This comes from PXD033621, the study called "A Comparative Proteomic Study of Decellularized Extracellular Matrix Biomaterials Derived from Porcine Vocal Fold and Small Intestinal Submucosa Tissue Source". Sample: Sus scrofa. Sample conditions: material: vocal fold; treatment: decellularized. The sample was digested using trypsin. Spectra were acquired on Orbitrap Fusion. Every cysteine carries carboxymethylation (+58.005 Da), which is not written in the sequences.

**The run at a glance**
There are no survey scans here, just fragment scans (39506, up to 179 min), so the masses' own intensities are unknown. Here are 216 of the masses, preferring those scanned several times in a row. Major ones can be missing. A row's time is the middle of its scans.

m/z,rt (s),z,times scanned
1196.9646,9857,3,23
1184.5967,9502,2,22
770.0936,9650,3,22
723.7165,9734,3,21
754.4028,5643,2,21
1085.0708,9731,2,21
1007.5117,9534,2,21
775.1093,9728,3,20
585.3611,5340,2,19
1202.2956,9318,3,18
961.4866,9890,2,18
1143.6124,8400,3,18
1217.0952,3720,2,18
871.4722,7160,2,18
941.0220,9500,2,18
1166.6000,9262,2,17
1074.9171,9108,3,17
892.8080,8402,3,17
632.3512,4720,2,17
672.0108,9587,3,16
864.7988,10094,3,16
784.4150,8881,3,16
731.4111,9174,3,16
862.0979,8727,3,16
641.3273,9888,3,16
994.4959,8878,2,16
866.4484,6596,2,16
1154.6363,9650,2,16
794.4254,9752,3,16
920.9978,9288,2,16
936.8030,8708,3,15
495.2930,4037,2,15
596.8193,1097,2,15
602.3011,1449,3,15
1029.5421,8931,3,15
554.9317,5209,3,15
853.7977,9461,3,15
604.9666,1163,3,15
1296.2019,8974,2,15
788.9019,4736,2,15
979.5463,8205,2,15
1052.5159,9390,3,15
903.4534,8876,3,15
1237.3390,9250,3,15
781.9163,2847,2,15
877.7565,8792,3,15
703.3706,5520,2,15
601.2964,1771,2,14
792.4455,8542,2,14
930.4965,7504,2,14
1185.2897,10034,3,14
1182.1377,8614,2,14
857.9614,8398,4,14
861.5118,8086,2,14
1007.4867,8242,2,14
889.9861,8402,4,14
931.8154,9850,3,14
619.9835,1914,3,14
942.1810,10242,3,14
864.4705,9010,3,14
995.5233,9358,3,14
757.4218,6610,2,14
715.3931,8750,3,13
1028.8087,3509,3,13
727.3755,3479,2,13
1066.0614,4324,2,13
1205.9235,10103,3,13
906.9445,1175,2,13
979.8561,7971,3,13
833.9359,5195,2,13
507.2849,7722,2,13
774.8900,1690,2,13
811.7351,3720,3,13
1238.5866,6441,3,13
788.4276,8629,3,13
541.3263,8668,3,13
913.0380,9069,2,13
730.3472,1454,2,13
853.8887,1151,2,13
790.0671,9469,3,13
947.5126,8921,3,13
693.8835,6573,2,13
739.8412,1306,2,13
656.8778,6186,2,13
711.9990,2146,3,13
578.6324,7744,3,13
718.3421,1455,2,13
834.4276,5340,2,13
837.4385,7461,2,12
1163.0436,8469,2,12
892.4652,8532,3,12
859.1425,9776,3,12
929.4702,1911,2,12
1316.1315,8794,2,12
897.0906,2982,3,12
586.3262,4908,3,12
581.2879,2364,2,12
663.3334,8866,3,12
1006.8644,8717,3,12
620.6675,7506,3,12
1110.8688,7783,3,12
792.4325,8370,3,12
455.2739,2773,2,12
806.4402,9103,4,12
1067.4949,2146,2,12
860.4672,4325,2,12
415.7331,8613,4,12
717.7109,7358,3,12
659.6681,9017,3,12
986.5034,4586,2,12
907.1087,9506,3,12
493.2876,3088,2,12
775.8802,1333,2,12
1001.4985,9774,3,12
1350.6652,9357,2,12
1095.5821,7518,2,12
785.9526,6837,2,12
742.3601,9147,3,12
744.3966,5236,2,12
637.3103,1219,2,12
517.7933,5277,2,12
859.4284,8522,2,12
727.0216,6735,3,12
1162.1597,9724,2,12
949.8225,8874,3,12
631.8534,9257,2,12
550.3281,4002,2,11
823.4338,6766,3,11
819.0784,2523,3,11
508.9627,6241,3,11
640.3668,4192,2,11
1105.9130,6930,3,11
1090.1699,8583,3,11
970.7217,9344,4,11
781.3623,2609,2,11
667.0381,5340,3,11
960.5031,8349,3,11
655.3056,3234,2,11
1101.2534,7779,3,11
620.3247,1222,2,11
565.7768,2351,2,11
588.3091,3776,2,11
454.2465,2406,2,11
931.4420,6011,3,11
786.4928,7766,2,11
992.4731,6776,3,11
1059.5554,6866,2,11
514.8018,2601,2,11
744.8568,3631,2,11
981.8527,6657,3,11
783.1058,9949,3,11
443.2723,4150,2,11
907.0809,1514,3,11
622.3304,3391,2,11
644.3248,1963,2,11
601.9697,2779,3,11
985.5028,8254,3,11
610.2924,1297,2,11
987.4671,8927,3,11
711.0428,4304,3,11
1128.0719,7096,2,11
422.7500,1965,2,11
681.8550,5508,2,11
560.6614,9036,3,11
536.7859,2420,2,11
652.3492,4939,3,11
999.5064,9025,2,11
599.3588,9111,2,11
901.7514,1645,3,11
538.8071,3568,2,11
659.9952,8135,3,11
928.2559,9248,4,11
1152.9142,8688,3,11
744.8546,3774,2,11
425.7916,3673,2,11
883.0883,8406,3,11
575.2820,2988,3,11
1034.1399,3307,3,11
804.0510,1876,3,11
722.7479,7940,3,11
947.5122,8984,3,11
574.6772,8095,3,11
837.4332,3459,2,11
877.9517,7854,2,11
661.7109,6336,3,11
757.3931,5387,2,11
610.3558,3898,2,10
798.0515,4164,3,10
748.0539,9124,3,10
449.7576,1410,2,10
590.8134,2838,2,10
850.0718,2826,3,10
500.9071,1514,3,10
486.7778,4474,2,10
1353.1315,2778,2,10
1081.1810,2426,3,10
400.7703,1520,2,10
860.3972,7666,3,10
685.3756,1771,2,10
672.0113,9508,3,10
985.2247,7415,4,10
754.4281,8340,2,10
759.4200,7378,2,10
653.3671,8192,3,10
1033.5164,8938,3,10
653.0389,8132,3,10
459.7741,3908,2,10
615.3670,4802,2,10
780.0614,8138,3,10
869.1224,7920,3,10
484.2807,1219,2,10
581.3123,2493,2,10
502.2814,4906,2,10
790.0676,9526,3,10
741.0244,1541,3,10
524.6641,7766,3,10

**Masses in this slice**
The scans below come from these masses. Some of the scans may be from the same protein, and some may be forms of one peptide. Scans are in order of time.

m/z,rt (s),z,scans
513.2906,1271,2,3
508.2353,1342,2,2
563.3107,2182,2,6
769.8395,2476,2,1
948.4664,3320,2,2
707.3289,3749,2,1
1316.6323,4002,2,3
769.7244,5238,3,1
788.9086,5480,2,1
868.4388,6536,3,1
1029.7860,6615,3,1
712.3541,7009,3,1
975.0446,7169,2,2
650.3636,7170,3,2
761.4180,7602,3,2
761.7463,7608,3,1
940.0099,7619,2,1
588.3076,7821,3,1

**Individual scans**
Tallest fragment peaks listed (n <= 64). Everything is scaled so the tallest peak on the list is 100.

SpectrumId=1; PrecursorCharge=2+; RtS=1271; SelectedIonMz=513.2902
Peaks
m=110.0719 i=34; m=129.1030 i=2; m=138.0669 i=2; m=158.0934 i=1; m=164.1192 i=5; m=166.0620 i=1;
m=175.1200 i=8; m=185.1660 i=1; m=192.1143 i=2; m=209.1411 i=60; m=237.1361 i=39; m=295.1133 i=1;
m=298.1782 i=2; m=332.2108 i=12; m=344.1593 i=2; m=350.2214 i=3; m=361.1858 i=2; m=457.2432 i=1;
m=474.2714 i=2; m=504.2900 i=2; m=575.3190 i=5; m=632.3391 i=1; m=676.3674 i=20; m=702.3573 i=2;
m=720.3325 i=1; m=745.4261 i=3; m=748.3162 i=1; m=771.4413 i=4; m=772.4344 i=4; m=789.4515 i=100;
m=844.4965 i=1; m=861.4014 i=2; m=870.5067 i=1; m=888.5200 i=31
Peptide: HVLTTLGER (prob. 99%)
Assigned peaks:
- 175.1200: y1 +R
- 361.1858: y3 +GE
- 474.2714: y4 +L
- 575.3190: y5 +T
- 676.3674: y6 +T
- 789.4515: y7 +L
- 888.5200: y8 +V
- 237.1361: b2 +HV
- 350.2214: b3 +L
- 158.0934: y1-NH3
- 344.1593: y3-NH3
- 457.2432: y4-NH3
- 771.4413: y7-H2O
- 870.5067: y8-H2O
- 332.2108: b3-H2O
- 209.1411: a2
- 504.2900: precursor-H2O^2
- 110.0719: imm H

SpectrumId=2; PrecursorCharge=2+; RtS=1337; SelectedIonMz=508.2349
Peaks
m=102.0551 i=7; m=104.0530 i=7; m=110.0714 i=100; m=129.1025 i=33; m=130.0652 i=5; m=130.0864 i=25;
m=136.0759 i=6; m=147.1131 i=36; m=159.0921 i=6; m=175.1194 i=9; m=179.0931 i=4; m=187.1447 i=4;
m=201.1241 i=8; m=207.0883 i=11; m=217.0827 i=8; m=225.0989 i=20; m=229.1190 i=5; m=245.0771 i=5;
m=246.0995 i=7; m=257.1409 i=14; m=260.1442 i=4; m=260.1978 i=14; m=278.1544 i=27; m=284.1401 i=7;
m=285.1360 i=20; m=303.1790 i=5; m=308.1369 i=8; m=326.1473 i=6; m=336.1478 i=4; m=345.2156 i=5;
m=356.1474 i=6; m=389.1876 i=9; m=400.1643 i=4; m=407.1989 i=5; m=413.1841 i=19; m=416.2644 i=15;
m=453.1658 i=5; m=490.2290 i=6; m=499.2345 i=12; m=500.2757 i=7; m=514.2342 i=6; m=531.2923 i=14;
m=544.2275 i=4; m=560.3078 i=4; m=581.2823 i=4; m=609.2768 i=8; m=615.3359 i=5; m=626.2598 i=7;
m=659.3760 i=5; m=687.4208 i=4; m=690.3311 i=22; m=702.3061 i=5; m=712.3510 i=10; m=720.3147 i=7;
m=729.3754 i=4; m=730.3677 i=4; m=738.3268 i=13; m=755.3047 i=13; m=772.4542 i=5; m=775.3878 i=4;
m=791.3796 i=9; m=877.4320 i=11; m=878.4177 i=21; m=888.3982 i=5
Peptide: HSTPWEMK (prob. 99%)
Assigned peaks:
- 147.1131: y1 +K
- 278.1544: y2 +M
- 407.1989: y3 +E
- 690.3311: y5 +PW
- 791.3796: y6 +T
- 878.4177: y7 +S
- 225.0989: b2 +HS
- 326.1473: b3 +T
- 609.2768: b5 +PW
- 738.3268: b6 +E
- 129.1025: y1-H2O
- 130.0864: y1-NH3
- 260.1442: y2-H2O
- 389.1876: y3-H2O
- 207.0883: b2-H2O
- 308.1369: b3-H2O
- 720.3147: b6-H2O
- 581.2823: a5
- 499.2345: precursor-H2O^2
- 284.1401: int. PW
- 413.1841: int. PWE
- 514.2342: int. TPWE
- 544.2275: int. PWEM
- 102.0551: imm E
- 104.0530: imm M
- 110.0714: imm H
- 159.0921: imm W

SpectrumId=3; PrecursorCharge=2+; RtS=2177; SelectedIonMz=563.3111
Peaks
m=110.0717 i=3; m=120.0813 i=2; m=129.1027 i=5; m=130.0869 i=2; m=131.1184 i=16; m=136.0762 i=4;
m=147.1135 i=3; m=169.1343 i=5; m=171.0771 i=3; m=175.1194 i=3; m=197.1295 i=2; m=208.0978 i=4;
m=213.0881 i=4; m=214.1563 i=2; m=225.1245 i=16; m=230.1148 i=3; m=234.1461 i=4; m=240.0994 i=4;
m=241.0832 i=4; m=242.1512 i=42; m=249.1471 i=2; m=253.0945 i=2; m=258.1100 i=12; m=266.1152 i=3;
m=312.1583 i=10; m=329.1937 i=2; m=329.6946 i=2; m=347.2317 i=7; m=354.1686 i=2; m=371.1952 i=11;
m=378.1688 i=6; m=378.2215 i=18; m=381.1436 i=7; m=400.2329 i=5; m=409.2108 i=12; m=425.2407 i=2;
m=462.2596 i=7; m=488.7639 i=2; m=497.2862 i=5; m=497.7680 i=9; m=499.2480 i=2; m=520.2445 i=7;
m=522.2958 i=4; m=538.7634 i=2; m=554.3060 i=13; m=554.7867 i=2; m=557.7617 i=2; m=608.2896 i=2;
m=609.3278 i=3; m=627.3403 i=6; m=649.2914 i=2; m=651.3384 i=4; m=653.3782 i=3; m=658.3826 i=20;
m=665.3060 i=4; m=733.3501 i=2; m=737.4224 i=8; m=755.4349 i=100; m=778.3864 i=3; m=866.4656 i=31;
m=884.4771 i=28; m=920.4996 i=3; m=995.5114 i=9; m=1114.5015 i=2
Peptide: IQEPPVDLSK (prob. 99%)
Assigned peaks:
- 147.1135: y1 +K
- 234.1461: y2 +S
- 347.2317: y3 +L
- 462.2596: y4 +D
- 658.3826: y6 +PV
- 329.6946: y6^2
- 755.4349: y7 +P
- 378.2215: y7^2
- 884.4771: y8 +E
- 242.1512: b2 +IQ
- 371.1952: b3 +E
- 129.1027: y1-H2O
- 130.0869: y1-NH3
- 737.4224: y7-H2O
- 866.4656: y8-H2O
- 995.5114: y9-NH3
- 497.7680: y9-H2O^2
- 225.1245: b2-NH3
- 354.1686: b3-NH3
- 214.1563: a2
- 554.3060: precursor-H2O^2
- 169.1343: int. PV-CO
- 197.1295: int. PV
- 230.1148: int. QE-CO
- 240.0994: int. QE-H2O
- 258.1100: int. QE
- 312.1583: int. PVD
- 409.2108: int. PPVD
- 425.2407: int. PVDL
- 522.2958: int. PPVDL
- 609.3278: int. PPVDLS

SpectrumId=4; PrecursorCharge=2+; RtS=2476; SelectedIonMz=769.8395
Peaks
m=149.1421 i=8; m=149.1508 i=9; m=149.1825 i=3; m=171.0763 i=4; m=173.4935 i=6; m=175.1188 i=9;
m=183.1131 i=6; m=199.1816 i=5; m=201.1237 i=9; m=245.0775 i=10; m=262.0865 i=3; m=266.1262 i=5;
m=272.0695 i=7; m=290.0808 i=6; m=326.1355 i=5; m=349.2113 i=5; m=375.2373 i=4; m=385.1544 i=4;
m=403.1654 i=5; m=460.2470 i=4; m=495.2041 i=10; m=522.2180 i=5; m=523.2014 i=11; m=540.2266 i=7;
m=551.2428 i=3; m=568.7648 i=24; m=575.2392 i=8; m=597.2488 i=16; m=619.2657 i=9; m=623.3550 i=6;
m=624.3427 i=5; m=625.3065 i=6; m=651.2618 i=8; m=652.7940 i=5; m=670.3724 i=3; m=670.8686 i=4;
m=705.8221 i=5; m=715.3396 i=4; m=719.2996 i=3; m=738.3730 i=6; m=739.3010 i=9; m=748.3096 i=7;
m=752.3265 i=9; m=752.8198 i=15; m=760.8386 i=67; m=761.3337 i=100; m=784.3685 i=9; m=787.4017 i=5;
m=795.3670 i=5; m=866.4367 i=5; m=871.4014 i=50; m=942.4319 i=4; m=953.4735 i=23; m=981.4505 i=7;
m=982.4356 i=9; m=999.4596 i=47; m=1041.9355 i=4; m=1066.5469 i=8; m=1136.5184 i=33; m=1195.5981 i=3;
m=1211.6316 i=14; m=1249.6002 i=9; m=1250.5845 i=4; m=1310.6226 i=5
Peptide: QCIHQSCFTSLR (prob. 99%)
Assigned peaks:
- 175.1188: y1 +R
- 375.2373: y3 +SL
- 623.3550: y5 +FT
- 784.3685: y6 +C
- 871.4014: y7 +S
- 999.4596: y8 +Q
- 1136.5184: y9 +H
- 568.7648: y9^2
- 1249.6002: y10 +I
- 625.3065: y10^2
- 705.8221: y11^2 +C
- 290.0808: b2 +QC
- 403.1654: b3 +I
- 540.2266: b4 +H
- 981.4505: y8-H2O
- 982.4356: y8-NH3
- 272.0695: b2-H2O
- 385.1544: b3-H2O
- 522.2180: b4-H2O
- 523.2014: b4-NH3
- 651.2618: b5-NH3
- 262.0865: a2
- 760.8386: precursor-H2O^2
- 761.3337: precursor-NH3^2
- 183.1131: int. SL-H2O
- 201.1237: int. SL
- 266.1262: int. HQ

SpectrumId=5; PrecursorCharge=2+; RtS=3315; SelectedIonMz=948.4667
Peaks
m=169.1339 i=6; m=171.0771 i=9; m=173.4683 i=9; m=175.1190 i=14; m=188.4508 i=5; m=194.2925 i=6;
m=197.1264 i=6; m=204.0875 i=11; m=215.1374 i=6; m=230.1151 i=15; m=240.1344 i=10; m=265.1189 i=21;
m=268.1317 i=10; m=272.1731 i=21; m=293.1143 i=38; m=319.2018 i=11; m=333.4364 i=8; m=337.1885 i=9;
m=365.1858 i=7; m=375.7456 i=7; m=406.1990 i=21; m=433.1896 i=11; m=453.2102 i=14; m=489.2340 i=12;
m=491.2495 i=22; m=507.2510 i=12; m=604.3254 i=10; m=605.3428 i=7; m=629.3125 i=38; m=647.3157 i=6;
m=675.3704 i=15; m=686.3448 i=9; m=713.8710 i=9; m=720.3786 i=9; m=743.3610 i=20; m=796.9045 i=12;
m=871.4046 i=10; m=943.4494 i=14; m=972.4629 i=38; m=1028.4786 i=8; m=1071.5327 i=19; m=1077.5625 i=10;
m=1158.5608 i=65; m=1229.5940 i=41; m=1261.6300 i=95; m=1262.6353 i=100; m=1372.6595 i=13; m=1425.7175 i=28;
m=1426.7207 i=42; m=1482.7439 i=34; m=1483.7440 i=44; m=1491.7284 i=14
Peptide: EGVQGPVASVTQNPVCPR (prob. 99%)
Assigned peaks:
- 175.1190: y1 +R
- 272.1731: y2 +P
- 433.1896: y3 +C
- 629.3125: y5 +PV
- 743.3610: y6 +N
- 871.4046: y7 +Q
- 972.4629: y8 +T
- 1071.5327: y9 +V
- 1158.5608: y10 +S
- 1229.5940: y11 +A
- 1425.7175: y13 +PV
- 1482.7439: y14 +G
- 796.9045: y15-H2O^2
- 268.1317: b3-H2O
- 453.2102: b5-H2O
- 720.3786: b8-H2O
- 1426.7207: y13 isotope
- 1483.7440: y14 isotope

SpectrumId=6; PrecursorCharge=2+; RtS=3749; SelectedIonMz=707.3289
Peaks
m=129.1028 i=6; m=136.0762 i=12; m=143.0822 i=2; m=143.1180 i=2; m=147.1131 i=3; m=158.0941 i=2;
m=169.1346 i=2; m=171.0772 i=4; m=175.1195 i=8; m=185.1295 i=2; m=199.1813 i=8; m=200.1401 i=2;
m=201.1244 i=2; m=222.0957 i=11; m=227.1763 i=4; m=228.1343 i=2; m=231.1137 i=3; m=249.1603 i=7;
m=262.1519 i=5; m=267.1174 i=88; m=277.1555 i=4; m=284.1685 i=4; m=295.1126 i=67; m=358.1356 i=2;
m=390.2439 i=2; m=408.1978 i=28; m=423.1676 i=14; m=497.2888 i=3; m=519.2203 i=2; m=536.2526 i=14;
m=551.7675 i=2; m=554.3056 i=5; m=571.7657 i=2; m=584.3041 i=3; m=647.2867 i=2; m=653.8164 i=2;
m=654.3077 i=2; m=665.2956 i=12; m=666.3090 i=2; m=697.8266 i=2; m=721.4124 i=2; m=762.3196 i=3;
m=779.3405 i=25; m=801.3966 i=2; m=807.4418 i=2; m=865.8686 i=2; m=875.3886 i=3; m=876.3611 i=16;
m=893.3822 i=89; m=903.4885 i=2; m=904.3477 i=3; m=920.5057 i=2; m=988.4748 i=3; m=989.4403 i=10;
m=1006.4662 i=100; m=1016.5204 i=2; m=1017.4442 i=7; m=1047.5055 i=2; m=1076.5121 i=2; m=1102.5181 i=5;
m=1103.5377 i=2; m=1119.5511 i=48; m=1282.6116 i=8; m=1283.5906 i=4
Peptide: MYIINNEICSR (prob. 99%)
Assigned peaks:
- 175.1195: y1 +R
- 262.1519: y2 +S
- 423.1676: y3 +C
- 536.2526: y4 +I
- 665.2956: y5 +E
- 779.3405: y6 +N
- 893.3822: y7 +N
- 1006.4662: y8 +I
- 1119.5511: y9 +I
- 1282.6116: y10 +Y
- 295.1126: b2 +MY
- 408.1978: b3 +I
- 158.0941: y1-NH3
- 519.2203: y4-NH3
- 647.2867: y5-H2O
- 762.3196: y6-NH3
- 876.3611: y7-NH3
- 989.4403: y8-NH3
- 1102.5181: y9-NH3
- 551.7675: y9-NH3^2
- 267.1174: a2
- 199.1813: int. II-CO
- 200.1401: int. IN-CO
- 227.1763: int. II
- 228.1343: int. IN
- 249.1603: int. YI-CO
- 277.1555: int. YI
- 358.1356: int. NNE
- 136.0762: imm Y

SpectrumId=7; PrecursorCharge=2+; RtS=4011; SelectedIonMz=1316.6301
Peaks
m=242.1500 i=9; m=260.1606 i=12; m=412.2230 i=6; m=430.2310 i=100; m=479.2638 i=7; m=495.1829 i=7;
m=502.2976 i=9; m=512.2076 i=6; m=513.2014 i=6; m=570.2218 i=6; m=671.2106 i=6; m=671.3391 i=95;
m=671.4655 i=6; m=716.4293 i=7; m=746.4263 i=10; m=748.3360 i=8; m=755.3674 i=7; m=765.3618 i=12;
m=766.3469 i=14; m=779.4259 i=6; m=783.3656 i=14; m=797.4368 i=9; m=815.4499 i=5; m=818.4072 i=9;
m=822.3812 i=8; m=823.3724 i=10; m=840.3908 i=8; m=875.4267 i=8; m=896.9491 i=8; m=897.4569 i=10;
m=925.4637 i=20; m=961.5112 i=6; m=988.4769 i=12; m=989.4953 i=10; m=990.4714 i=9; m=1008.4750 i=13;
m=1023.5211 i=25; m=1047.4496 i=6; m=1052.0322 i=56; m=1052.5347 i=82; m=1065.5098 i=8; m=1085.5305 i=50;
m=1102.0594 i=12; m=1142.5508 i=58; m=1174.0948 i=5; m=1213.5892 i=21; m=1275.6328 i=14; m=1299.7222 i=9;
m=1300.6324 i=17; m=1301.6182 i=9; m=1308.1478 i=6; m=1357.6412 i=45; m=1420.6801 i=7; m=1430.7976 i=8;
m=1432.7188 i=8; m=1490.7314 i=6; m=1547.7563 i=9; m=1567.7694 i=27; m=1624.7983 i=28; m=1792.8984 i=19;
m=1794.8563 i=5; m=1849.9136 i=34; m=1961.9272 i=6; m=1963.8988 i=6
Peptide: unassigned

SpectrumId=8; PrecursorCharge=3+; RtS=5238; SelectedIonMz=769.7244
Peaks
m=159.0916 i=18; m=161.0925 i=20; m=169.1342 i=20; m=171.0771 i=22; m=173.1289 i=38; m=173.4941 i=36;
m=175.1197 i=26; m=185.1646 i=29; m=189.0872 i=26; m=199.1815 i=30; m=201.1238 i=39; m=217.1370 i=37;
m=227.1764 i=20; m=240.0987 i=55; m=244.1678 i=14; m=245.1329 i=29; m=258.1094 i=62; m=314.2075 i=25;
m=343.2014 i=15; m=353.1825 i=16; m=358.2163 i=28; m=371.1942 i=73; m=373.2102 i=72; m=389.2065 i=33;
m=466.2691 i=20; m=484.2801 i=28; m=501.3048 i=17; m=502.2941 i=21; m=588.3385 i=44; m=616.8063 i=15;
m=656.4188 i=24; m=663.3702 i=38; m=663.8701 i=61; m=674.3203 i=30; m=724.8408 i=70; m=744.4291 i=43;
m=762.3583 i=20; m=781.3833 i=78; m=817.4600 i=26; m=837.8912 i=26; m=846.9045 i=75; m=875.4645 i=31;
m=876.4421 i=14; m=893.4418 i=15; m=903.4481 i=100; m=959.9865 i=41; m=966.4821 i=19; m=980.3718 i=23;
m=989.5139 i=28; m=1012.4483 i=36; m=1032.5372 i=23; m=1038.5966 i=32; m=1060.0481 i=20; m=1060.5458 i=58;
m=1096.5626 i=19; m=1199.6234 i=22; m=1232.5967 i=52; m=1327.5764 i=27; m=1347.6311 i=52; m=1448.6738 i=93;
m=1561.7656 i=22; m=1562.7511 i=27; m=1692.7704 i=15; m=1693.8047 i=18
Peptide: STSIIIMLTDGDANMGVSKPEK (prob. 99%)
Assigned peaks:
- 373.2102: y3 +PEK
- 501.3048: y4 +K
- 588.3385: y5 +S
- 744.4291: y7 +GV
- 875.4645: y8 +M
- 989.5139: y9 +N
- 1060.5458: y10 +A
- 1232.5967: y12 +GD
- 616.8063: y12^2
- 1347.6311: y13 +D
- 674.3203: y13^2
- 1448.6738: y14 +T
- 724.8408: y14^2
- 1561.7656: y15 +L
- 781.3833: y15^2
- 846.9045: y16^2 +M
- 903.4481: y17^2 +I
- 959.9865: y18^2 +I
- 1060.0481: y20^2 +SI
- 189.0872: b2 +ST
- 389.2065: b4 +SI
- 502.2941: b5 +I
- 837.8912: y16-H2O^2
- 171.0771: b2-H2O
- 258.1094: b3-H2O
- 371.1942: b4-H2O
- 484.2801: b5-H2O
- 161.0925: a2
- 173.1289: int. SI-CO
- 199.1815: int. II-CO
- 201.1238: int. SI
- 217.1370: int. IM-CO
- 227.1764: int. II
- 245.1329: int. IM
- 314.2075: int. SII
- 358.2163: int. IIM

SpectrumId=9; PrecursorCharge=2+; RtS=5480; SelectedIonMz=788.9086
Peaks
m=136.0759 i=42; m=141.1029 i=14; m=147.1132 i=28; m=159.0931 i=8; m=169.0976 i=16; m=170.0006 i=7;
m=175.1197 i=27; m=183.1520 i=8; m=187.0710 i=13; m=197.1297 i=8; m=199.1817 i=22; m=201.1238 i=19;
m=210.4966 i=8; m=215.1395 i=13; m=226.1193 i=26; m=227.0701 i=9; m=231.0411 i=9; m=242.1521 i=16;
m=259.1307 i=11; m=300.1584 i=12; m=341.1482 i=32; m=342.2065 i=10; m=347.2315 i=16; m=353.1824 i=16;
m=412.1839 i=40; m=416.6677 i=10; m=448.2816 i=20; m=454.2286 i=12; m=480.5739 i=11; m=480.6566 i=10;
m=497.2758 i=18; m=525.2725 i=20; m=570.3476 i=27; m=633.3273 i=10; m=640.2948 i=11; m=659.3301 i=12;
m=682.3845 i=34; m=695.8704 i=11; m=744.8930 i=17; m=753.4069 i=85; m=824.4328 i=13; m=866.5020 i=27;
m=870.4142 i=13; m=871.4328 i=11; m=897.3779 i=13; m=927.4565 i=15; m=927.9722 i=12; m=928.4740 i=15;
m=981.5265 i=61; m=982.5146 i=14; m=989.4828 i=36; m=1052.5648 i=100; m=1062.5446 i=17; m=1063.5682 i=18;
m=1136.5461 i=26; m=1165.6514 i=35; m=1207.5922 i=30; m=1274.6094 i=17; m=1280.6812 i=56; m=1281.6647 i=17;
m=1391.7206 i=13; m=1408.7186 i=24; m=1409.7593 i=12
Peptide: APQDLADLAAYTSLK (prob. 90%)
Assigned peaks:
- 147.1132: y1 +K
- 347.2315: y3 +SL
- 448.2816: y4 +T
- 682.3845: y6 +AY
- 753.4069: y7 +A
- 866.5020: y8 +L
- 981.5265: y9 +D
- 1052.5648: y10 +A
- 1165.6514: y11 +L
- 1280.6812: y12 +D
- 1408.7186: y13 +Q
- 169.0976: b2 +AP
- 412.1839: b4 +QD
- 525.2725: b5 +L
- 1391.7206: y13-NH3
- 695.8704: y13-H2O^2
- 744.8930: y14-NH3^2
- 141.1029: a2
- 497.2758: a5
- 187.0710: int. AD
- 201.1238: int. SL
- 226.1193: int. PQ
- 300.1584: int. DLA
- 341.1482: int. PQD
- 454.2286: int. PQDL
- 640.2948: int. PQDLAD
- 136.0759: imm Y

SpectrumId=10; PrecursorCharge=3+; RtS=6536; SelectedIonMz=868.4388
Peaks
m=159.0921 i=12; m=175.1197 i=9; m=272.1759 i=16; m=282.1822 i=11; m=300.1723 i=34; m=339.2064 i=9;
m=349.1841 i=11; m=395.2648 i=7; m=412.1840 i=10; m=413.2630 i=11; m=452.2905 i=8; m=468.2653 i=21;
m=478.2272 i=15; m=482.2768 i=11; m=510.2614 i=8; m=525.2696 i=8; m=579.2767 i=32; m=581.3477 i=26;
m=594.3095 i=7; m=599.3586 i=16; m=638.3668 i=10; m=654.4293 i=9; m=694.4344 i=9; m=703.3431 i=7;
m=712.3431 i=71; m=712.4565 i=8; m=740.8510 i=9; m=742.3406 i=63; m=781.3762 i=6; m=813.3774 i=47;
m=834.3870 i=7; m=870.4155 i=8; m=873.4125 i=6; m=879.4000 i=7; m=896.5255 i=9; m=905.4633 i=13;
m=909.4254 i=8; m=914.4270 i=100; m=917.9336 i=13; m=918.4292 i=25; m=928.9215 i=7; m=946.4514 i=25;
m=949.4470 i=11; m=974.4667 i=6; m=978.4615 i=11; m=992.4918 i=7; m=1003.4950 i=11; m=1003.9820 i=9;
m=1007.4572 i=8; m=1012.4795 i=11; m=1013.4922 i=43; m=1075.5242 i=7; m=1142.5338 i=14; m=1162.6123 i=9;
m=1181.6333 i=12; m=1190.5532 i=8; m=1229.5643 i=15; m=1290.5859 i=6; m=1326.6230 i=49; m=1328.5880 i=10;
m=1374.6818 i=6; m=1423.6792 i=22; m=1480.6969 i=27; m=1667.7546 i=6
Peptide: IWLSVLGPAGEGPPSEVTAYTESSR (prob. 99%)
Assigned peaks:
- 175.1197: y1 +R
- 349.1841: y3 +SS
- 478.2272: y4 +E
- 579.2767: y5 +T
- 742.3406: y6 +Y
- 813.3774: y7 +A
- 914.4270: y8 +T
- 1013.4922: y9 +V
- 1142.5338: y10 +E
- 1229.5643: y11 +S
- 1326.6230: y12 +P
- 1423.6792: y13 +P
- 712.3431: y13^2
- 1480.6969: y14 +G
- 740.8510: y14^2
- 917.9336: y18^2
- 300.1723: b2 +IW
- 599.3586: b5 +LSV
- 703.3431: y13-H2O^2
- 909.4254: y18-NH3^2
- 482.2768: b4-H2O
- 581.3477: b5-H2O
- 694.4344: b6-H2O
- 272.1759: a2
- 339.2064: int. LGPA
- 412.1840: int. PAGEG
- 510.2614: int. PPSEV
- 159.0921: imm W
- 918.4292: y18^2 isotope

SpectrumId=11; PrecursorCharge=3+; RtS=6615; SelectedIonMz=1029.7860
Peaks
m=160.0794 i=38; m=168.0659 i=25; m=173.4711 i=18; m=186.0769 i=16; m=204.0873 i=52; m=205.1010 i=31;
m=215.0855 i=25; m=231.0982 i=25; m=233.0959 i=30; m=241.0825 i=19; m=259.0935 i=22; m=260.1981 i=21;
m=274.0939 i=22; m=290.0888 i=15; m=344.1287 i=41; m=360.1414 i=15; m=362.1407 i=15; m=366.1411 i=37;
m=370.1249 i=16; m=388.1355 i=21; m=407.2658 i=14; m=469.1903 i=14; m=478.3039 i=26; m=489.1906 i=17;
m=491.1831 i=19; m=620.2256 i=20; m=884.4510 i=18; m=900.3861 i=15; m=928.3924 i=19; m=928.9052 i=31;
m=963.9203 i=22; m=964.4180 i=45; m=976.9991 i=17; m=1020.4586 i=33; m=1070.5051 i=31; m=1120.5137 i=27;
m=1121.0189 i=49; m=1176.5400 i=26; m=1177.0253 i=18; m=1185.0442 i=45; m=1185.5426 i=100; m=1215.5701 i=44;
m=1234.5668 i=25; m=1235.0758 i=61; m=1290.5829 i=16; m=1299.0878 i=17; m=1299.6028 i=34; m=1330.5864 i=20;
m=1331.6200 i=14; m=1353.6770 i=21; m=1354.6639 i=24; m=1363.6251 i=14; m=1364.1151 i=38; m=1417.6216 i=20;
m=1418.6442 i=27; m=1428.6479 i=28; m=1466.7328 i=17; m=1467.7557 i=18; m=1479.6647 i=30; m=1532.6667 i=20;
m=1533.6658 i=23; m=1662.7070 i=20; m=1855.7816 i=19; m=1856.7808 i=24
Peptide: MTEEEVETVLAGHEDSN(deam)GCINYEAFLK (prob. 99%)
Assigned peaks:
- 260.1981: y2 +LK
- 407.2658: y3 +F
- 478.3039: y4 +A
- 884.4510: y7 +NYE
- 1215.5701: y10 +GCI
- 1330.5864: y11 +N(deam)
- 1417.6216: y12 +S
- 1532.6667: y13 +D
- 1855.7816: y16 +GHE
- 928.3924: y16^2
- 963.9203: y17^2 +A
- 1020.4586: y18^2 +L
- 1120.5137: y20^2 +TV
- 1185.0442: y21^2 +E
- 1234.5668: y22^2 +V
- 1299.0878: y23^2 +E
- 1363.6251: y24^2 +E
- 233.0959: b2 +MT
- 362.1407: b3 +E
- 491.1831: b4 +E
- 620.2256: b5 +E
- 1176.5400: y21-NH3^2
- 1290.5829: y23-NH3^2
- 215.0855: b2-H2O
- 344.1287: b3-H2O
- 205.1010: a2
- 360.1414: int. TEE
- 370.1249: int. EEE-H2O
- 388.1355: int. EEE
- 964.4180: y17^2 isotope
- 1121.0189: y20^2 isotope
- 1185.5426: y21^2 isotope
- 1235.0758: y22^2 isotope
- 1364.1151: y24^2 isotope
- 1533.6658: y13 isotope
- 1856.7808: y16 isotope

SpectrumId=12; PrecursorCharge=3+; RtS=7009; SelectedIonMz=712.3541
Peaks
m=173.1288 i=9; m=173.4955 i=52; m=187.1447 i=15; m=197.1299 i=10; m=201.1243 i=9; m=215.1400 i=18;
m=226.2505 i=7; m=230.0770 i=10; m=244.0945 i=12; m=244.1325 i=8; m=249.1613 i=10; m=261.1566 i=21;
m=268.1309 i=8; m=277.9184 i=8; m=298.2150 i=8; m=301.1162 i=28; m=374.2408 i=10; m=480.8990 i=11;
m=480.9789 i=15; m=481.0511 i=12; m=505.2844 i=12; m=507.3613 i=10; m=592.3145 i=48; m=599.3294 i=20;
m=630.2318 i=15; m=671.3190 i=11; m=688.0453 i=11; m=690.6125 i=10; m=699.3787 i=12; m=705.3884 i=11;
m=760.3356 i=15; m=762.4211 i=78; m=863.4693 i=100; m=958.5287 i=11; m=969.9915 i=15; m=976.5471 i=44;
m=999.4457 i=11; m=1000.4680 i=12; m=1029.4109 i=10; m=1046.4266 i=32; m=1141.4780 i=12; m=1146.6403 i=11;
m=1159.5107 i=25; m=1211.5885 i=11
Peptide: DQGMTNINDGLLTGISMLNK (prob. 99%)
Assigned peaks:
- 261.1566: y2 +NK
- 374.2408: y3 +L
- 505.2844: y4 +M
- 592.3145: y5 +S
- 762.4211: y7 +GI
- 863.4693: y8 +T
- 976.5471: y9 +L
- 244.0945: b2 +DQ
- 301.1162: b3 +G
- 760.3356: b7
- 1046.4266: b10 +NDG
- 1159.5107: b11 +L
- 244.1325: y2-NH3
- 1029.4109: b10-NH3
- 173.1288: int. IS-CO
- 187.1447: int. LT-CO
- 197.1299: int. LT-H2O
- 201.1243: int. IS
- 215.1400: int. LT
- 230.0770: int. ND

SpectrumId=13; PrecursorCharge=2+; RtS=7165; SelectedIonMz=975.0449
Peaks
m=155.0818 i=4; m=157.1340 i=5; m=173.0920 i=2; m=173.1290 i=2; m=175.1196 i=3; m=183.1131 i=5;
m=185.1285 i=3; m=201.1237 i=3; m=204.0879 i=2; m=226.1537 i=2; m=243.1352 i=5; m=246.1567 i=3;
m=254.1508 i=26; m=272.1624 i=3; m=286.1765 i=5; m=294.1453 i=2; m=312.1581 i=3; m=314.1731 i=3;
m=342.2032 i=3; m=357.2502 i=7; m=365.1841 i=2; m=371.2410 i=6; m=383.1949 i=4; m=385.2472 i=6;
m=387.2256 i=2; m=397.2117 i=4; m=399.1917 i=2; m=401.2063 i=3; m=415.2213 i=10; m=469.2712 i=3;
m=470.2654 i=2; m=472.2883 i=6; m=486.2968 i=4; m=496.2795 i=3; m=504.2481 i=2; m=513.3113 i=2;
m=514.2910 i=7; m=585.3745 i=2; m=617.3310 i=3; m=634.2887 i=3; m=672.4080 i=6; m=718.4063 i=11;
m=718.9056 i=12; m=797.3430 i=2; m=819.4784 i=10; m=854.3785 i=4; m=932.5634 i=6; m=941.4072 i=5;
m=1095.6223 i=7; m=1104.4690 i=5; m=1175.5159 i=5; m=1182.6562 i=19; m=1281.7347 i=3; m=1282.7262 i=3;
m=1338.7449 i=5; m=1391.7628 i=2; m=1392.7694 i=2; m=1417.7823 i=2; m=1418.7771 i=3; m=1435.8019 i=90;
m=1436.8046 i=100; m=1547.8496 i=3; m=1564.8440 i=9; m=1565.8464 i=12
Peptide: VTALEPGVSYIFSLTPVR (prob. 99%)
Assigned peaks:
- 175.1196: y1 +R
- 371.2410: y3 +PV
- 472.2883: y4 +T
- 585.3745: y5 +L
- 672.4080: y6 +S
- 819.4784: y7 +F
- 932.5634: y8 +I
- 1095.6223: y9 +Y
- 1182.6562: y10 +S
- 1281.7347: y11 +V
- 1338.7449: y12 +G
- 1435.8019: y13 +P
- 718.4063: y13^2
- 1564.8440: y14 +E
- 201.1237: b2 +VT
- 272.1624: b3 +A
- 385.2472: b4 +L
- 514.2910: b5 +E
- 1417.7823: y13-H2O
- 1418.7771: y13-NH3
- 183.1131: b2-H2O
- 254.1508: b3-H2O
- 496.2795: b5-H2O
- 173.1290: a2
- 357.2502: a4
- 486.2968: a5
- 155.0818: int. PG
- 157.1340: int. AL-CO
- 173.0920: int. TA
- 185.1285: int. AL
- 243.1352: int. LE
- 286.1765: int. TAL
- 314.1731: int. ALE
- 383.1949: int. EPGV
- 397.2117: int. LEPG
- 415.2213: int. TALE
- 504.2481: int. PGVSY
- 617.3310: int. PGVSYI
- 718.9056: y13^2 isotope
- 1436.8046: y13 isotope
- 1565.8464: y14 isotope

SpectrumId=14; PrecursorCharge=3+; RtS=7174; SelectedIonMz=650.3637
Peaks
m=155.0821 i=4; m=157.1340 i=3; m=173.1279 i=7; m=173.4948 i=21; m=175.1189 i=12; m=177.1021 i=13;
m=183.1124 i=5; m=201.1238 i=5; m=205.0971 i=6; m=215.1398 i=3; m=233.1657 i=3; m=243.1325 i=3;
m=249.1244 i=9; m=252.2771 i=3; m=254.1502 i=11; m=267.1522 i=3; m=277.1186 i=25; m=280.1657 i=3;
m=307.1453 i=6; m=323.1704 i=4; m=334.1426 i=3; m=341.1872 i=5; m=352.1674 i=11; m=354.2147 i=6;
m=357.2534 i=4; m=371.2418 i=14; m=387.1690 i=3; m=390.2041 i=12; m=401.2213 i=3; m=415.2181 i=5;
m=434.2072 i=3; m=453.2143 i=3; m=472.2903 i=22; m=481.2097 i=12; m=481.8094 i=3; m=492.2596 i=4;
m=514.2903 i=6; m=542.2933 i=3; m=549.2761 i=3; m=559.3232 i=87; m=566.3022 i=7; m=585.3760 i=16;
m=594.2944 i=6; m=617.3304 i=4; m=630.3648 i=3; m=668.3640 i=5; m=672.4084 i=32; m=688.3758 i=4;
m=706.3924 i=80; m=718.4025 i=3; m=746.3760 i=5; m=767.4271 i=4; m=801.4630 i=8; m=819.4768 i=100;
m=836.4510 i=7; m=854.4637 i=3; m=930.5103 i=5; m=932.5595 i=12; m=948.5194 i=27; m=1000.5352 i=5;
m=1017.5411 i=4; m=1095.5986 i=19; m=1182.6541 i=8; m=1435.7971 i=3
The same neutral mass as scan 13, at another charge and at about the same time. The peaks in common include that scan's y4, y5, y6, y7, y8, y10, y13 and y13^2.
Peptide: VTALEPGVSYIFSLTPVR (prob. 99%)
Assigned peaks:
- 175.1189: y1 +R
- 371.2418: y3 +PV
- 472.2903: y4 +T
- 585.3760: y5 +L
- 672.4084: y6 +S
- 819.4768: y7 +F
- 932.5595: y8 +I
- 1182.6541: y10 +SY
- 1435.7971: y13 +PGV
- 718.4025: y13^2
- 201.1238: b2 +VT
- 514.2903: b5 +ALE
- 668.3640: b7 +PG
- 767.4271: b8 +V
- 854.4637: b9 +S
- 1017.5411: b10 +Y
- 354.2147: y3-NH3
- 801.4630: y7-H2O
- 183.1124: b2-H2O
- 254.1502: b3-H2O
- 836.4510: b9-H2O
- 173.1279: a2
- 155.0821: int. PG
- 215.1398: int. LT
- 243.1325: int. LE
- 415.2181: int. TALE
- 617.3304: int. PGVSYI

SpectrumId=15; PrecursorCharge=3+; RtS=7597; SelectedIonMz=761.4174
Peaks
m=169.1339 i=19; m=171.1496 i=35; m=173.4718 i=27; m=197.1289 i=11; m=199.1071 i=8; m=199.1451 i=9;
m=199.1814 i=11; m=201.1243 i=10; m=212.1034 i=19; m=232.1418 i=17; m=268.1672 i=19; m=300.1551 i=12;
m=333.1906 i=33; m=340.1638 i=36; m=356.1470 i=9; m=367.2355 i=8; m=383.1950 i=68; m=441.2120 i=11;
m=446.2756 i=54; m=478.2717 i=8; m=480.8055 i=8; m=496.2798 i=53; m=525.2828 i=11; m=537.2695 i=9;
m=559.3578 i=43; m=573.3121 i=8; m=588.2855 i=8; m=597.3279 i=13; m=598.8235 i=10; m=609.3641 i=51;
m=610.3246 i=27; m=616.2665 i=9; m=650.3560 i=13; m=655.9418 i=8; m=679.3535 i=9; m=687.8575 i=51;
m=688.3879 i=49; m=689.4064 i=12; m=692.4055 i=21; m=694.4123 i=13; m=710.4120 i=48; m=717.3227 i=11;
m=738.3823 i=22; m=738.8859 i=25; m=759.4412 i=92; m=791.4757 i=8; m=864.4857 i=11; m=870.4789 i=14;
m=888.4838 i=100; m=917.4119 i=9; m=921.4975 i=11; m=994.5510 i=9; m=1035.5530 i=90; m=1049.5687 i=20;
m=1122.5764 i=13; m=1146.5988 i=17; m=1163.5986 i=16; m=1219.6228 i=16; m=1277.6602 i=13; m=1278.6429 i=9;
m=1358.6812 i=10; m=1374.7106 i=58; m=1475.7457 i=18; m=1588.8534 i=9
Peptide: VVPVADIITPNQFEAELLTGR (prob. 99%)
Assigned peaks:
- 232.1418: y2 +GR
- 333.1906: y3 +T
- 446.2756: y4 +L
- 559.3578: y5 +L
- 759.4412: y7 +AE
- 888.4838: y8 +E
- 1035.5530: y9 +F
- 1277.6602: y11 +NQ
- 1374.7106: y12 +P
- 687.8575: y12^2
- 1475.7457: y13 +T
- 738.3823: y13^2
- 1588.8534: y14 +I
- 199.1451: b2 +VV
- 694.4123: b7
- 870.4789: y8-H2O
- 171.1496: a2
- 169.1339: int. VP-CO
- 197.1289: int. VP
- 199.1071: int. TP
- 212.1034: int. PN
- 268.1672: int. PVA
- 300.1551: int. ADI
- 340.1638: int. PNQ
- 367.2355: int. VPVA
- 383.1950: int. PVAD
- 441.2120: int. TPNQ
- 496.2798: int. PVADI
- 609.3641: int. PVADII
- 738.8859: y13^2 isotope

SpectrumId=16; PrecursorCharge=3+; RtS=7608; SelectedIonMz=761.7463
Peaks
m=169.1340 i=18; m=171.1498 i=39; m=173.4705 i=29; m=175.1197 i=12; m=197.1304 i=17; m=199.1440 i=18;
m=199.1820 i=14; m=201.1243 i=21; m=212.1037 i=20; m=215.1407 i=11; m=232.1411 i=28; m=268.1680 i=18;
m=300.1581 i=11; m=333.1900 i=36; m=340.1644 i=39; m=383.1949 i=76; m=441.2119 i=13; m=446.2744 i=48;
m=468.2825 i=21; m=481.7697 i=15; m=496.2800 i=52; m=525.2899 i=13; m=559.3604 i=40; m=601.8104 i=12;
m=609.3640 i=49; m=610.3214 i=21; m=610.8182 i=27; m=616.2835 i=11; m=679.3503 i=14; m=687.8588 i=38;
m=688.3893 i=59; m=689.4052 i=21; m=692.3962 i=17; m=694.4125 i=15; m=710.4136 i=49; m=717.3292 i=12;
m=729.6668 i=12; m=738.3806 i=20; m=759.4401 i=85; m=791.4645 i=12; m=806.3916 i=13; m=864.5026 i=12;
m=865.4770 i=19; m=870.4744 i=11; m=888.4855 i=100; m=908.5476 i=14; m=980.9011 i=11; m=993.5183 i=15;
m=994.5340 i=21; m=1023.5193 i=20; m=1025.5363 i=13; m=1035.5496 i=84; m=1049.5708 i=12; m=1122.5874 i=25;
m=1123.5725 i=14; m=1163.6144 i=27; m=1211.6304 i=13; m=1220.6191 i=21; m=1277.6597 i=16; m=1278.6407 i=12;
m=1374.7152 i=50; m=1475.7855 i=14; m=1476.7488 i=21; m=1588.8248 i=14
Peptide: VVPVADIITPNQFEAELLTGR picked at isotope +1 (prob. 85%)
Assigned peaks:
- 175.1197: y1 +R
- 232.1411: y2 +G
- 333.1900: y3 +T
- 446.2744: y4 +L
- 559.3604: y5 +L
- 759.4401: y7 +AE
- 888.4855: y8 +E
- 1035.5496: y9 +F
- 1163.6144: y10 +Q
- 1277.6597: y11 +N
- 1374.7152: y12 +P
- 687.8588: y12^2
- 738.3806: y13^2 +T
- 1588.8248: y14 +I
- 199.1440: b2 +VV
- 694.4125: b7
- 908.5476: b9 +IT
- 870.4744: y8-H2O
- 679.3503: y12-NH3^2
- 171.1498: a2
- 169.1340: int. VP-CO
- 197.1304: int. VP
- 212.1037: int. PN
- 215.1407: int. IT
- 268.1680: int. PVA
- 300.1581: int. ADI
- 340.1644: int. PNQ
- 383.1949: int. PVAD
- 441.2119: int. TPNQ
- 496.2800: int. PVADI
- 609.3640: int. PVADII

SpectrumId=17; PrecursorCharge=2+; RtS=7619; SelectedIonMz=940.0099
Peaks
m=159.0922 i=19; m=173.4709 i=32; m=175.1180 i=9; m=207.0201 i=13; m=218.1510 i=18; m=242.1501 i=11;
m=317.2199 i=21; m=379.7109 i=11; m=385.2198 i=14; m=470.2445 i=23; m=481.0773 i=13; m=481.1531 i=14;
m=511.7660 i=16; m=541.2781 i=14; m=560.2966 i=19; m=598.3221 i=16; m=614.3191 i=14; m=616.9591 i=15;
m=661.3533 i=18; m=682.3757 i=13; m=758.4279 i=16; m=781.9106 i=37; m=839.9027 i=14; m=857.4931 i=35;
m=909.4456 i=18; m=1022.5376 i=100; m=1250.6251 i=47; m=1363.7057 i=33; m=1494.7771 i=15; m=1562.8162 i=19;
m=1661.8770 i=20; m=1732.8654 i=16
Peptide: RIDFETFLPMLQAVAK (prob. 99%)
Assigned peaks:
- 218.1510: y2 +AK
- 317.2199: y3 +V
- 857.4931: y8
- 385.2198: b3 +RID
- 909.4456: b7
- 1022.5376: b8 +L
- 511.7660: b8^2
- 560.2966: b9^2 +P
- 1250.6251: b10 +M
- 1363.7057: b11 +L
- 1562.8162: b13 +QA
- 781.9106: b13^2
- 1661.8770: b14 +V
- 242.1501: int. LQ
- 470.2445: int. PMLQ
- 541.2781: int. PMLQA

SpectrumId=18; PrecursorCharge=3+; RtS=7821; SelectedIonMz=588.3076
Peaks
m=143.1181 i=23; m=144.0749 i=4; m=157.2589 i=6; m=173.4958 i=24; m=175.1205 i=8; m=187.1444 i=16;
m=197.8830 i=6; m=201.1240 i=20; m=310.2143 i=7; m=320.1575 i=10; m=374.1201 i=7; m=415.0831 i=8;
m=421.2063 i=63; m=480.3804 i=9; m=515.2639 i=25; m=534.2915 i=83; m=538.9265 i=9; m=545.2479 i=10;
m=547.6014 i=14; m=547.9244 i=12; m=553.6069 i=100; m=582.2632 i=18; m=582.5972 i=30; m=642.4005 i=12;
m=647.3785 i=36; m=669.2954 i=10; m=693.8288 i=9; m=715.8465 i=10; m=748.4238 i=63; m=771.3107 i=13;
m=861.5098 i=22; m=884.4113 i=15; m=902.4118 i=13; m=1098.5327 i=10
Peptide: unknown

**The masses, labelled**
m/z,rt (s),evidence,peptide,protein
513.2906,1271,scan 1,HVLTTLGER,a variant or close relative of MYL6
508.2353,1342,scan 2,HSTPWEMK,MT-ATP8
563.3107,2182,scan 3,IQEPPVDLSK,MYL6
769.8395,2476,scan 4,QCIHQSCFTSLR,MFAP5
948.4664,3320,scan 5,EGVQGPVASVTQNPVCPR,COL7A1
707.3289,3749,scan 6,MYIINNEICSR,MFAP5
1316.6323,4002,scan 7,unknown,-
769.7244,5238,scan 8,STSIIIMLTDGDANMGVSKPEK,ITIH3
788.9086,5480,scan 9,APQDLADLAAYTSLK,Laminin subunit alpha-5 (A0A480YRQ6)
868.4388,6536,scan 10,IWLSVLGPAGEGPPSEVTAYTESSR,COL7A1
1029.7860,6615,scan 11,MTEEEVETVLAGHEDSN(deam)GCINYEAFLK,a variant or close relative of MYL6
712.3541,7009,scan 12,DQGMTNINDGLLTGISMLNK,ITIH3
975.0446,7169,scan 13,VTALEPGVSYIFSLTPVR,COL7A1
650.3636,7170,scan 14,VTALEPGVSYIFSLTPVR,COL7A1
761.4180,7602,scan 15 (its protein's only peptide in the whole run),VVPVADIITPNQFEAELLTGR,PDXK (rests on one peptide)
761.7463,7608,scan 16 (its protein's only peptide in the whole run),VVPVADIITPNQFEAELLTGR picked at isotope +1,PDXK (rests on one peptide)
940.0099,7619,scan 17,RIDFETFLPMLQAVAK,a variant or close relative of MYL6
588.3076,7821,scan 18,unknown,-

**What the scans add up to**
- Scans 1, 3, 11 and 17: 4 peptides of Myosin light chain 6B (MYL6, A0A8D1D841) or of its close relatives.
- Scans 4 and 6: 2 peptides of Microfibril associated protein 5 (MFAP5, A0A8D0WIR8). These scans cover residues 166-177 and 179-189 of its 236 residues.
- Scans 5, 10, 13 and 14: 3 peptides of Collagen alpha-1(VII) chain (COL7A1, F1SKM1). These scans cover residues 932-956 and 1015-1050 of its 2938 residues.
- Scans 8 and 12: 2 peptides of Inter-alpha-trypsin inhibitor heavy chain H3 (ITIH3, A0A8D1VC03). These scans cover residues 356-375 and 386-407 of its 908 residues.